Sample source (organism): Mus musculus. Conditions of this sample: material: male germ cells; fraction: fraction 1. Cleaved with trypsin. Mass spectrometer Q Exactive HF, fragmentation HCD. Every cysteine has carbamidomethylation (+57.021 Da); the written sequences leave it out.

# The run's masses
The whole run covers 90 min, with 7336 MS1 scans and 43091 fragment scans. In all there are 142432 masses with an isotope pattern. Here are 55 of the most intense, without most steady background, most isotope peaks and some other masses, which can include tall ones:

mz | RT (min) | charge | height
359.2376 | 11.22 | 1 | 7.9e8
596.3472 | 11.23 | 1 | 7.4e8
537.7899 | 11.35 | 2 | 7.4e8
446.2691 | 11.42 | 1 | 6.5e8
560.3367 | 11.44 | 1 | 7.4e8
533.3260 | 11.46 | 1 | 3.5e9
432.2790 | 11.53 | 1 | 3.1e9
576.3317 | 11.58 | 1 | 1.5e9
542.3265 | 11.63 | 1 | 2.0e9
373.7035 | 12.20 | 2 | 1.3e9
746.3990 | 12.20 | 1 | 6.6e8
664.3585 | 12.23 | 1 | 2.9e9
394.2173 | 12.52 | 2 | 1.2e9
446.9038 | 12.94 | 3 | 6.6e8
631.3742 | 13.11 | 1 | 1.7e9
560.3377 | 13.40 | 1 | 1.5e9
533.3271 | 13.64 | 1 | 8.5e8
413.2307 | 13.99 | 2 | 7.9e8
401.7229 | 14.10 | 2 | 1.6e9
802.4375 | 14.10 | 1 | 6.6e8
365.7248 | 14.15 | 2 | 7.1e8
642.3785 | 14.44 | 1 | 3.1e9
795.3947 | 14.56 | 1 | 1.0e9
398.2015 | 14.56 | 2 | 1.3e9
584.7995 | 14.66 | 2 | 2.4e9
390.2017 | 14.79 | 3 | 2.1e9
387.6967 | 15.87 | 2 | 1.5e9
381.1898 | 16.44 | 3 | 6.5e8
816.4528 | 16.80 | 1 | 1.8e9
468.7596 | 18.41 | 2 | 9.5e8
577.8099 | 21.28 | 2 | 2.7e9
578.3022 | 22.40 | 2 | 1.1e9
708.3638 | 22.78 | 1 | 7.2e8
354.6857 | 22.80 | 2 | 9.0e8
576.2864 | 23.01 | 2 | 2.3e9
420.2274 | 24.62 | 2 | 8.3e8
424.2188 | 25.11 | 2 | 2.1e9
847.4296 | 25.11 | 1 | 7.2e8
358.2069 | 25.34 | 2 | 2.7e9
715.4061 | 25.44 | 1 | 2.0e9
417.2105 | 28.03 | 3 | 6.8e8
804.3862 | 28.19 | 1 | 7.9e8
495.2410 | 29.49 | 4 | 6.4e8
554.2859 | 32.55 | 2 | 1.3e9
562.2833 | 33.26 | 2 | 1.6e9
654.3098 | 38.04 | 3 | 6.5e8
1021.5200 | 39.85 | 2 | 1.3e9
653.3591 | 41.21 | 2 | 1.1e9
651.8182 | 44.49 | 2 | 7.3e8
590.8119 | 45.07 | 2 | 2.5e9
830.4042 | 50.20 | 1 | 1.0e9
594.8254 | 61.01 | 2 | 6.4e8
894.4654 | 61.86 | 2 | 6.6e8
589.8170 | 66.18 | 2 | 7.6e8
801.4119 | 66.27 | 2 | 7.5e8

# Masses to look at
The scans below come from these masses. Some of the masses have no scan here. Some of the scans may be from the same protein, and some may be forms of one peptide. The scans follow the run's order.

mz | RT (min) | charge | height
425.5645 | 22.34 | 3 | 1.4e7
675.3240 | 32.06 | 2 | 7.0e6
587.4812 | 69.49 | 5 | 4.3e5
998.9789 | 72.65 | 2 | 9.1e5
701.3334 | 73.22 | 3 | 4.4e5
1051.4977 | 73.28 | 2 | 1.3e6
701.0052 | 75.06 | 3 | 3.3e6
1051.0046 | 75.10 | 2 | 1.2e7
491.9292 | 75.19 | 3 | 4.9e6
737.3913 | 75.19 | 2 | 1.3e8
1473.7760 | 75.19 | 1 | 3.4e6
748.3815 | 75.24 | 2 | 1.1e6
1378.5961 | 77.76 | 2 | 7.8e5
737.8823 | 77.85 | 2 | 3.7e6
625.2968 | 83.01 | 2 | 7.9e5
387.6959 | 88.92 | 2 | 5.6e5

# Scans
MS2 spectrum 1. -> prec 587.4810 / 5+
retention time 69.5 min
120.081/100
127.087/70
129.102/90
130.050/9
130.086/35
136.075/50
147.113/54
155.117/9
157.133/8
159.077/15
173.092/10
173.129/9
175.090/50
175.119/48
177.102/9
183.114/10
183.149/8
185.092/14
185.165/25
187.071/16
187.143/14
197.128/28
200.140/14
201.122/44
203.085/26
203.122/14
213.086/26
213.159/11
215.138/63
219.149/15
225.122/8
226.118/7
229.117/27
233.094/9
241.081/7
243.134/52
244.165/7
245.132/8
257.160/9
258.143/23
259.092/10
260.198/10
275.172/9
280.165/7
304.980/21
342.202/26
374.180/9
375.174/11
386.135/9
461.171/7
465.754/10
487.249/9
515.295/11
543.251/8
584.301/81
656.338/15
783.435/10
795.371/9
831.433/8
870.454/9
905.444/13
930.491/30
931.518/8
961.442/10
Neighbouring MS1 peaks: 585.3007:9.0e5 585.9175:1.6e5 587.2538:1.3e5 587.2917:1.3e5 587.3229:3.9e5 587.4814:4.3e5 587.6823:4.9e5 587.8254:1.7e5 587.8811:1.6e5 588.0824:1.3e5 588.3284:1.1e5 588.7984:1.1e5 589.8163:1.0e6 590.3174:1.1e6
Annotation: 147.113 -> y1 +K; 275.172 -> y2 +Q; 487.249 -> y4 +PD; 584.301 -> y5 +P; 783.435 -> y7 +AK; 930.491 -> y8 +F; 465.754 -> y8^2; 515.295 -> y9^2 +V; 203.085 -> b2 +AM; 461.171 -> b4 +EE; 129.102 -> y1-18; 130.086 -> y1-17; 257.160 -> y2-18; 258.143 -> y2-17; 175.090 -> a2; 342.202 -> internal EIV; 120.081 -> imm. F
Potential peptides:
#1 AMEEMN[Deamidated]GKDLEGENIEIVFAKPPDQK [fair]
#2 AMEEMNGKDLEGEN[Deamidated]IEIVFAKPPDQK [speculative]
Source protein: Heterogeneous nuclear ribonucleoprotein Q (Syncrip, Q7TMK9)

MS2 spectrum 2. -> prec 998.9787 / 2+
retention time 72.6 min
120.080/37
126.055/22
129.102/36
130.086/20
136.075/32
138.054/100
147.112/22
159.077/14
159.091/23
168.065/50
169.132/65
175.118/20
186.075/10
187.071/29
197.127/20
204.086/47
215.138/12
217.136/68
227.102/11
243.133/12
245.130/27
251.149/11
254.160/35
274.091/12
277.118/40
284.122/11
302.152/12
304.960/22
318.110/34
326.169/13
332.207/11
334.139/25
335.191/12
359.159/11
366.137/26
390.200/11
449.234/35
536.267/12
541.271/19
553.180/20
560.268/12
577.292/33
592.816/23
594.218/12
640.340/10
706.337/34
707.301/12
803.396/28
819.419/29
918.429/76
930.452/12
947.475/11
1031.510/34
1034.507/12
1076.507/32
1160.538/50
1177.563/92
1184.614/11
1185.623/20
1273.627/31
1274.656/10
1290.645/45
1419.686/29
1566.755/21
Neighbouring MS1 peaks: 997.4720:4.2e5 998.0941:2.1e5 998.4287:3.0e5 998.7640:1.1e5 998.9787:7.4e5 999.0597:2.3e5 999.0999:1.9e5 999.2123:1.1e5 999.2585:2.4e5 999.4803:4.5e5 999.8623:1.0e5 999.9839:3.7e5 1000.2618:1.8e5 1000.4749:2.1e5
Annotation: 147.112 -> y1 +K; 335.191 -> y3 +TS; 449.234 -> y4 +N; 577.292 -> y5 +Q; 706.337 -> y6 +E; 819.419 -> y7 +L; 947.475 -> y8 +Q; 1076.507 -> y9 +E; 1177.563 -> y10 +T; 1290.645 -> y11 +I; 1419.686 -> y12 +E; 1566.755 -> y13 +F; 245.130 -> b2 +IM; 302.152 -> b3 +G; 707.301 -> b6 +EFE; 129.102 -> y1-18; 130.086 -> y1-17; 560.268 -> y5-17; 930.452 -> y8-17; 217.136 -> a2; 318.110 -> internal MGE; 334.139 -> internal GEF; 390.200 -> internal FEI; 120.080 -> imm. F
Potential peptides:
#1 IMGEFEITEQLEQNTSK [firm]
Source protein: Protein OSCP1 (Oscp1, Q8BHW2)

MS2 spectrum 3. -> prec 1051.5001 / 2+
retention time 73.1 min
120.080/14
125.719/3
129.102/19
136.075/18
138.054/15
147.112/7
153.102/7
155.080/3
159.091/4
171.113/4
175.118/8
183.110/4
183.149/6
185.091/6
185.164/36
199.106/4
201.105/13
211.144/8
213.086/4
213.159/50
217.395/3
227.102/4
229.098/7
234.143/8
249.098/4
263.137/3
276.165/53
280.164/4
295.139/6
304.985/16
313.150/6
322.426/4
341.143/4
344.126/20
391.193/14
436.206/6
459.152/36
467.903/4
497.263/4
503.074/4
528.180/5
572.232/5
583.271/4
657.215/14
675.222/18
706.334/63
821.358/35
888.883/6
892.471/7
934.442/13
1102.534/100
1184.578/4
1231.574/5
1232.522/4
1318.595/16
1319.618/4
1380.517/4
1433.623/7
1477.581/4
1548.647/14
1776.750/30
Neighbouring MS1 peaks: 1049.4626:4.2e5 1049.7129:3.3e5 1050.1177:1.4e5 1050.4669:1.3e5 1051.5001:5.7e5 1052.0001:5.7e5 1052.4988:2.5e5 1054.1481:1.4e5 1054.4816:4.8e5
Annotation: 175.118 -> y1 +R; 276.165 -> y2 +T; 391.193 -> y3 +D; 706.334 -> y6 +SLD; 821.358 -> y7 +N[Deamidated]; 934.442 -> y8 +L; 1102.534 -> y10 +PA; 1231.574 -> y11 +E; 1318.595 -> y12 +S; 1433.623 -> y13 +D; 1548.647 -> y14 +D; 1776.750 -> y16 +PM; 888.883 -> y16^2; 213.159 -> b2 +LV; 185.164 -> a2; 183.149 -> internal LP-28; 199.106 -> internal EP-28; 201.105 -> internal PM-28; 211.144 -> internal LP; 227.102 -> internal EP; 229.098 -> internal PM; 344.126 -> internal PMD; 459.152 -> internal PMDD; 675.222 -> internal PMDDSE
Potential peptides:
#1 LVLPMDDSEPALN[Deamidated]SLDDTR [firm]
Source protein: Sodium/hydrogen exchanger 6 (Slc9a6, A1L3P4)

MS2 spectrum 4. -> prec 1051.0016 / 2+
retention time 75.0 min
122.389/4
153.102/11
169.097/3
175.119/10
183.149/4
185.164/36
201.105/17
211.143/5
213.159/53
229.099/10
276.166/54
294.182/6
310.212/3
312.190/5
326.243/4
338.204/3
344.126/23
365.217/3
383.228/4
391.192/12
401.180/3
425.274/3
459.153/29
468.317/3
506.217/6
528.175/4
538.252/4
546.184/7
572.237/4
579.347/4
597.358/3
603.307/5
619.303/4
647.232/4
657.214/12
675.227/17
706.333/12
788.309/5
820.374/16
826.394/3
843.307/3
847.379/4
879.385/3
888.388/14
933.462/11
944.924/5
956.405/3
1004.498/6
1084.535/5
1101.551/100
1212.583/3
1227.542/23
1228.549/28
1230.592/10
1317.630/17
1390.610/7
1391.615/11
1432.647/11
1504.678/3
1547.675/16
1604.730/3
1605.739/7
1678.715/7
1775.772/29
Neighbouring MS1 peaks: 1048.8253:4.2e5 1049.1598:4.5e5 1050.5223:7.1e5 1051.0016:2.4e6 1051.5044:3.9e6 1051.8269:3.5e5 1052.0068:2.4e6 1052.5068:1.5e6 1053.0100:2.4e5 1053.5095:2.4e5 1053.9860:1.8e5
Against scan 3, the neutral mass is about 1.00 Da lighter. The peaks in common include scan 3's b2, y1, y2, y3 and y6. Moved by the same mass: scan 3's y7 to 820.374, y8 to 933.462, y10 to 1101.551, y11 to 1230.592, y13 to 1432.647.
Annotation: 175.119 -> y1 +R; 276.166 -> y2 +T; 391.192 -> y3 +D; 506.217 -> y4 +D; 619.303 -> y5 +L; 706.333 -> y6 +S; 820.374 -> y7 +N; 933.462 -> y8 +L; 1004.498 -> y9 +A; 1101.551 -> y10 +P; 1230.592 -> y11 +E; 1317.630 -> y12 +S; 1432.647 -> y13 +D; 1547.675 -> y14 +D; 1678.715 -> y15 +M; 1775.772 -> y16 +P; 888.388 -> y16^2; 944.924 -> y17^2 +L; 213.159 -> b2 +LV; 326.243 -> b3 +L; 1212.583 -> y11-18; 879.385 -> y16-18^2; 185.164 -> a2; 169.097 -> internal PA; 183.149 -> internal LP-28; 201.105 -> internal PM-28; 211.143 -> internal LP; 229.099 -> internal PM; 310.212 -> internal VLP; 344.126 -> internal PMD; 459.153 -> internal PMDD; 546.184 -> internal PMDDS; 675.227 -> internal PMDDSE
Potential peptides:
#1 LVLPMDDSEPALNSLDDTR [firm]
Source protein: Sodium/hydrogen exchanger 6 (Slc9a6, A1L3P4)

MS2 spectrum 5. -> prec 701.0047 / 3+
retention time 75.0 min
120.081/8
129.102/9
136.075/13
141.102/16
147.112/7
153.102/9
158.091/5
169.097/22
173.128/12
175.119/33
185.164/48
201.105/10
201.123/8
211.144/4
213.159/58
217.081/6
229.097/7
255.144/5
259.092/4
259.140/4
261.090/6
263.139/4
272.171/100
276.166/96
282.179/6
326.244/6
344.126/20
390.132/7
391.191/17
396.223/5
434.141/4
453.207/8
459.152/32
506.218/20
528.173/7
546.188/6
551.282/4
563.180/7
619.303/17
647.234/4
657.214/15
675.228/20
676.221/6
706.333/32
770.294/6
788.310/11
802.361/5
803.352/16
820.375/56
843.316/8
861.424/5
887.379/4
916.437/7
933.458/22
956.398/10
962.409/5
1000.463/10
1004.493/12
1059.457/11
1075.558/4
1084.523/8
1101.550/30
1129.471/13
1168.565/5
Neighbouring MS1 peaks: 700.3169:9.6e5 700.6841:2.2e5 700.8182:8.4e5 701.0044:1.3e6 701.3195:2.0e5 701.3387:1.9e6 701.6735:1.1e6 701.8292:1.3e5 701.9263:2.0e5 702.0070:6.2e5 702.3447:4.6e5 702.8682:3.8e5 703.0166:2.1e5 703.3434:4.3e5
The same neutral mass as scan 4, at another charge and at about the same time. The peaks in common include scan 4's y3, y4, y5, y6, y7, y8, y9 and y10.
Annotation: 175.119 -> y1 +R; 276.166 -> y2 +T; 391.191 -> y3 +D; 506.218 -> y4 +D; 619.303 -> y5 +L; 706.333 -> y6 +S; 820.375 -> y7 +N; 933.458 -> y8 +L; 1004.493 -> y9 +A; 1101.550 -> y10 +P; 551.282 -> y10^2; 213.159 -> b2 +LV; 326.244 -> b3 +L; 1000.463 -> b9; 158.091 -> y1-17; 259.140 -> y2-17; 802.361 -> y7-18; 803.352 -> y7-17; 916.437 -> y8-17; 1084.523 -> y10-17; 185.164 -> a2; 141.102 -> internal PA-28; 169.097 -> internal PA; 173.128 -> internal SL-28; 201.105 -> internal PM-28; 201.123 -> internal SL; 211.144 -> internal LP; 217.081 -> internal SE; 229.097 -> internal PM; 282.179 -> internal PAL; 344.126 -> internal PMD; 396.223 -> internal PALN; 459.152 -> internal PMDD; 546.188 -> internal PMDDS; 675.228 -> internal PMDDSE
Potential peptides:
#1 LVLPMDDSEPALNSLDDTR [firm]
Source protein: Sodium/hydrogen exchanger 6 (Slc9a6, A1L3P4)

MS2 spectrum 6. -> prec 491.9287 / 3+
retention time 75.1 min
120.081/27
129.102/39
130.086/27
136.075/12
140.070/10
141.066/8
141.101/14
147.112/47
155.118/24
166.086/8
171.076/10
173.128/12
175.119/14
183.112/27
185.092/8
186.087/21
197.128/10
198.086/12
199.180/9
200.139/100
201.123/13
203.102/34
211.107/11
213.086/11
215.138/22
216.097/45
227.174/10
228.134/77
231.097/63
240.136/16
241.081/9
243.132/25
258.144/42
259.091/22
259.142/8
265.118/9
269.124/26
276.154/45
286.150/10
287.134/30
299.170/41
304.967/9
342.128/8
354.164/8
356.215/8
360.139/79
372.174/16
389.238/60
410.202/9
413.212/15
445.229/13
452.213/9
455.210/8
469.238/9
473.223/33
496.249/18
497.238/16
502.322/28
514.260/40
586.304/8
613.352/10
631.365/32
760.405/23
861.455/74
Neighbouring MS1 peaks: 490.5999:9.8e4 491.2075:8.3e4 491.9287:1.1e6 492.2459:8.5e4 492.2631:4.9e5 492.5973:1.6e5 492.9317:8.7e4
Annotation: 147.112 -> y1 +K; 276.154 -> y2 +E; 389.238 -> y3 +L; 502.322 -> y4 +I; 631.365 -> y5 +E; 760.405 -> y6 +E; 861.455 -> y7 +T; 228.134 -> b2 +NL; 299.170 -> b3 +A; 413.212 -> b4 +N; 514.260 -> b5 +T; 129.102 -> y1-18; 130.086 -> y1-17; 258.144 -> y2-18; 613.352 -> y5-18; 211.107 -> b2-17; 496.249 -> b5-18; 497.238 -> b5-17; 200.139 -> a2; 173.128 -> internal TV-28; 183.112 -> internal TV-18; 186.087 -> internal AN; 198.086 -> internal NT-18; 199.180 -> internal IL-28; 201.123 -> internal TV; 203.102 -> internal TE-28; 213.086 -> internal TE-18; 215.138 -> internal EI-28; 216.097 -> internal NT; 227.174 -> internal IL; 231.097 -> internal TE; 241.081 -> internal EE-18; 243.132 -> internal EI; 259.091 -> internal EE; 269.124 -> internal ANT-18; 287.134 -> internal ANT; 342.128 -> internal TEE-18; 354.164 -> internal EEI-18; 356.215 -> internal EIL; 360.139 -> internal TEE; 372.174 -> internal EEI; 473.223 -> internal TEEI
Potential peptides:
#1 NLANTVTEEILEK [firm]
Source protein: Heterogeneous nuclear ribonucleoprotein Q (Syncrip, Q7TMK9)

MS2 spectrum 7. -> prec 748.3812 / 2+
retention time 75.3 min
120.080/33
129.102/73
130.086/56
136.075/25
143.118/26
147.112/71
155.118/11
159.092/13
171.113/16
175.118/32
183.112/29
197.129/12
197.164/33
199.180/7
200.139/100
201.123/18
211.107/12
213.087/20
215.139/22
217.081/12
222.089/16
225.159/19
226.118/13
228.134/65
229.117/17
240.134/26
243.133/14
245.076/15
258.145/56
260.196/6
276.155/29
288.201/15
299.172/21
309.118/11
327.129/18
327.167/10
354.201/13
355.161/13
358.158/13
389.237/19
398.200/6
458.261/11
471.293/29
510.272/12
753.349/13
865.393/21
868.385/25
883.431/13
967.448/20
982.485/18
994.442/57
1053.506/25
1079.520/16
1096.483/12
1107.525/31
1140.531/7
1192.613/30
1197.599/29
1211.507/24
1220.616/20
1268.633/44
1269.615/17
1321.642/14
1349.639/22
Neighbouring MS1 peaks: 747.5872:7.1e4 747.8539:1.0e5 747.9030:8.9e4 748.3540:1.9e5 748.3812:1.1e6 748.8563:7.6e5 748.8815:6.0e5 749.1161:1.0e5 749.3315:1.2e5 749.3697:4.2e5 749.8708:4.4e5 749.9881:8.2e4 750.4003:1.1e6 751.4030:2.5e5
Compared with scan 6, the neutral mass is about 21.98 Da heavier. Shared peaks include scan 6's b2, b3, y1, y2 and y3. Moved by the same mass: that scan's y7 to 883.431.
Annotation: 147.112 -> y1 +K; 276.155 -> y2 +E; 389.237 -> y3 +L; 883.431 -> y7; 1197.599 -> y10 +NTV; 1268.633 -> y11 +A; 228.134 -> b2 +NL; 299.172 -> b3 +A; 865.393 -> b8; 994.442 -> b9 +E; 1107.525 -> b10 +I; 1220.616 -> b11 +L; 1349.639 -> b12 +E; 129.102 -> y1-18; 130.086 -> y1-17; 258.145 -> y2-18; 211.107 -> b2-17; 200.139 -> a2; 1192.613 -> a11; 183.112 -> internal TV-18; 201.123 -> internal TV; 215.139 -> internal EI-28; 243.133 -> internal EI
Potential peptides:
#1 NLANTVTEEILEK, carrying a sodium ion in place of a proton (+21.982 Da) at an undetermined site [good]
Source protein: Heterogeneous nuclear ribonucleoprotein Q (Syncrip, Q7TMK9)

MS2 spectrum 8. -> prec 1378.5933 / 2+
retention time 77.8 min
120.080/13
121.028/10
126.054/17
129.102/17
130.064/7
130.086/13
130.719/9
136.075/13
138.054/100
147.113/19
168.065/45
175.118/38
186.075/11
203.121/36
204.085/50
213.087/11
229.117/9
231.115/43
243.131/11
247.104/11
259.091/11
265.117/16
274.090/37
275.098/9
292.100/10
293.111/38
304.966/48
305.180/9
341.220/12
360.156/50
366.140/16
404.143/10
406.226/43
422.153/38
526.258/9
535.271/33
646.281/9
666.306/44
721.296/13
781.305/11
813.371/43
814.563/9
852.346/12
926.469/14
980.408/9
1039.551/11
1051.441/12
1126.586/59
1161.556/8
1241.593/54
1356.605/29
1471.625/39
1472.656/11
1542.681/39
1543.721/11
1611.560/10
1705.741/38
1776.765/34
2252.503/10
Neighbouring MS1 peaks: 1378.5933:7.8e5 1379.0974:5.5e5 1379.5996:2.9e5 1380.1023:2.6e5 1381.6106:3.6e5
Annotation: 147.113 -> y1 +K; 305.180 -> y3 +SA; 406.226 -> y4 +T; 535.271 -> y5 +E; 666.306 -> y6 +M; 813.371 -> y7 +F; 926.469 -> y8 +L; 1039.551 -> y9 +L; 1126.586 -> y10 +S; 1241.593 -> y11 +N[Deamidated]; 1542.681 -> y14 +ADD; 1705.741 -> y15 +Y; 1776.765 -> y16 +A; 231.115 -> b2 +MV; 360.156 -> b3 +E; 781.305 -> b6 +YEE; 852.346 -> b7 +A; 980.408 -> b8 +Q; 1051.441 -> b9 +A; 129.102 -> y1-18; 130.086 -> y1-17; 203.121 -> a2; 229.117 -> internal VE; 259.091 -> internal EE; 265.117 -> internal EY-28; 293.111 -> internal EY; 404.143 -> internal EYE-18; 422.153 -> internal EYE; 120.080 -> imm. F; 136.075 -> imm. Y
Potential peptides:
#1 MVEYEEAQAYADDN[Deamidated]SLLFMETSAK [firm]
Source protein: Ras-related protein Rab-5B (Rab5b, P61021)

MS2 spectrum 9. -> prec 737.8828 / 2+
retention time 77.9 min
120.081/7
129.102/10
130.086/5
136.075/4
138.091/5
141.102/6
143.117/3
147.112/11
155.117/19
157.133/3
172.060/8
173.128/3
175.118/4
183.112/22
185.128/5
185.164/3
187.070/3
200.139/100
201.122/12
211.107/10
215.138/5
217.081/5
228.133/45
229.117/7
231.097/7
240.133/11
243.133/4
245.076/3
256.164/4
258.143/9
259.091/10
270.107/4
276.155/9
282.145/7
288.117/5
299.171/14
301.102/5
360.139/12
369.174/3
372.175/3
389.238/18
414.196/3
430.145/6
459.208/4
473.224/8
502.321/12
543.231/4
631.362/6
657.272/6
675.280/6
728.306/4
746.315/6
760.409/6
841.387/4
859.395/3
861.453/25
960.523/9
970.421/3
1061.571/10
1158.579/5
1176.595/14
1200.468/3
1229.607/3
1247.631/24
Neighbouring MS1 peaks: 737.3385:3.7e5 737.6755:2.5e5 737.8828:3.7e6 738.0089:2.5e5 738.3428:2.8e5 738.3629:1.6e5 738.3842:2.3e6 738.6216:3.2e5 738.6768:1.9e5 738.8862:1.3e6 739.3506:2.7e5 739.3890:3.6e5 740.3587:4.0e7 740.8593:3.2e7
Relative to scan 6, the neutral mass is about 0.99 Da heavier. The peaks in common include that scan's b3, y1, y2, y3, y4, y5, y6 and y7. Moved by the same mass: that scan's b4 to 414.196.
Annotation: 147.112 -> y1 +K; 276.155 -> y2 +E; 389.238 -> y3 +L; 502.321 -> y4 +I; 631.362 -> y5 +E; 760.409 -> y6 +E; 861.453 -> y7 +T; 960.523 -> y8 +V; 1061.571 -> y9 +T; 1176.595 -> y10 +N[Deamidated]; 1247.631 -> y11 +A; 228.133 -> b2 +NL; 299.171 -> b3 +A; 414.196 -> b4 +N[Deamidated]; 129.102 -> y1-18; 130.086 -> y1-17; 258.143 -> y2-18; 1158.579 -> y10-18; 211.107 -> b2-17; 282.145 -> b3-17; 200.139 -> a2; 157.133 -> internal LA-28; 173.128 -> internal TV-28; 183.112 -> internal TV-18; 185.128 -> internal LA; 187.070 -> internal AN[Deamidated]; 201.122 -> internal TV; 215.138 -> internal EI-28; 217.081 -> internal N[Deamidated]T; 231.097 -> internal TE; 243.133 -> internal EI; 259.091 -> internal EE; 270.107 -> internal AN[Deamidated]T-18; 288.117 -> internal AN[Deamidated]T; 360.139 -> internal TEE; 372.175 -> internal EEI; 459.208 -> internal VTEE; 473.224 -> internal TEEI
Potential peptides:
#1 NLAN[Deamidated]TVTEEILEK [firm]
Source protein: Heterogeneous nuclear ribonucleoprotein Q (Syncrip, Q7TMK9)

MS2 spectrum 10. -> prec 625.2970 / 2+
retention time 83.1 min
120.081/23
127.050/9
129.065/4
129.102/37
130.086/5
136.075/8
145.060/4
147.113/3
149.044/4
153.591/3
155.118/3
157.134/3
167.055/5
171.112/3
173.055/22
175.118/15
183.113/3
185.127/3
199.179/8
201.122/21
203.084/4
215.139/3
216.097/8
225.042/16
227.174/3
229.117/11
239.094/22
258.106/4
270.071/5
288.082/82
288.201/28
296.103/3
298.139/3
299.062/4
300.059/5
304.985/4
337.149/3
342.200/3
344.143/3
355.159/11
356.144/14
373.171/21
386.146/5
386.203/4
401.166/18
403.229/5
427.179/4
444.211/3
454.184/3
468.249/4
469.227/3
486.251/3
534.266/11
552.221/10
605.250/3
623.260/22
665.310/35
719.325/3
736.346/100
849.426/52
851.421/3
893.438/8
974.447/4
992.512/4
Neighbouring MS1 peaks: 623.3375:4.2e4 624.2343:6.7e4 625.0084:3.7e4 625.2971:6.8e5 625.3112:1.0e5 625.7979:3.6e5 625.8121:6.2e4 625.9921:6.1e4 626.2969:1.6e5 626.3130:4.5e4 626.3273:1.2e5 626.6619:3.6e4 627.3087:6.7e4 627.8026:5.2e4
Annotation: 288.201 -> y2 +RL; 403.229 -> y3 +D; 534.266 -> y4 +M; 665.310 -> y5 +M; 736.346 -> y6 +A; 849.426 -> y7 +L; 173.055 -> b2 +GD; 288.082 -> b3 +D; 401.166 -> b4 +L; 386.203 -> y3-17; 719.325 -> y6-17; 270.071 -> b3-18; 145.060 -> a2; 373.171 -> a4; 157.134 -> internal LA-28; 185.127 -> internal LA; 199.179 -> internal LL-28; 201.122 -> internal DL-28; 203.084 -> internal AM; 227.174 -> internal LL; 229.117 -> internal DL; 342.200 -> internal DLL; 344.143 -> internal DDL
Potential peptides:
#1 GDDLLAMMDRL [firm]
Source protein: Protein OSCP1 (Oscp1, Q8BHW2)

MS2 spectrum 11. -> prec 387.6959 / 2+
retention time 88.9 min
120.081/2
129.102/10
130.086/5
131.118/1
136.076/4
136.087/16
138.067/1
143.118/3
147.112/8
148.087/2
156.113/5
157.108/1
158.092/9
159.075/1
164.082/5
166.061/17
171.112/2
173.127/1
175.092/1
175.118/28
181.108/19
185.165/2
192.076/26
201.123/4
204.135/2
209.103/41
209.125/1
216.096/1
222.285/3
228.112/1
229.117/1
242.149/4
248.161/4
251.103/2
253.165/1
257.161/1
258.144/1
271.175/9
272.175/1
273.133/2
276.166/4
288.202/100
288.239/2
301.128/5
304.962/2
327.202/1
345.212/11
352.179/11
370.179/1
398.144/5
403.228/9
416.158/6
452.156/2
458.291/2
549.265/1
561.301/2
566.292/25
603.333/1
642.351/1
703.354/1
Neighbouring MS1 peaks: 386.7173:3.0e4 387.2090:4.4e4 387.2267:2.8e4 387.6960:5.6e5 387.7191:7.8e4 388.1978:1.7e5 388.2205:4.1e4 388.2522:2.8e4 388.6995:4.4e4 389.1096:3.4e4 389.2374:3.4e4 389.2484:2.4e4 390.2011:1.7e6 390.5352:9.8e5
Annotation: no assignments
Potential peptides: not identified

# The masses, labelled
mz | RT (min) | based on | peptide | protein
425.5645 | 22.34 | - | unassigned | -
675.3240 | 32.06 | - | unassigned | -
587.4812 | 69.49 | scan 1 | AMEEMN[Deamidated]GKDLEGENIEIVFAKPPDQK (uncertain) | Syncrip
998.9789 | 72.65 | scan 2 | IMGEFEITEQLEQNTSK | Oscp1
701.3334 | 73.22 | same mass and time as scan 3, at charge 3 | LVLPMDDSEPALN[Deamidated]SLDDTR | Slc9a6
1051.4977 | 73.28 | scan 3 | LVLPMDDSEPALN[Deamidated]SLDDTR | Slc9a6
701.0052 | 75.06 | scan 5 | LVLPMDDSEPALNSLDDTR | Slc9a6
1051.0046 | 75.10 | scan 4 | LVLPMDDSEPALNSLDDTR | Slc9a6
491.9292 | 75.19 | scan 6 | NLANTVTEEILEK | Syncrip
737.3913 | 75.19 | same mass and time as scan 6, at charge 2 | NLANTVTEEILEK | Syncrip
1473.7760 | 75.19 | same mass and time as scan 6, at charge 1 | NLANTVTEEILEK | Syncrip
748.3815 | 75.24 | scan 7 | NLANTVTEEILEK with a sodium ion in place of a proton (+21.982 Da) (unlocalised) | Syncrip
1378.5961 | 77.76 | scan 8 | MVEYEEAQAYADDN[Deamidated]SLLFMETSAK | Rab5b
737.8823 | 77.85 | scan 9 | NLAN[Deamidated]TVTEEILEK | Syncrip
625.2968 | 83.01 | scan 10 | GDDLLAMMDRL | Oscp1
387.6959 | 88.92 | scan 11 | unassigned | -

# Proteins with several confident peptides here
- Scans 1, 6, 7 and 9: 2 peptides of Heterogeneous nuclear ribonucleoprotein Q (Syncrip, Q7TMK9). These scans cover residues 344-356 and 387-412 of its 623 residues.
- Scans 2 and 10: 2 peptides of Protein OSCP1 (Oscp1, Q8BHW2). These scans cover residues 352-379 of its 379 residues.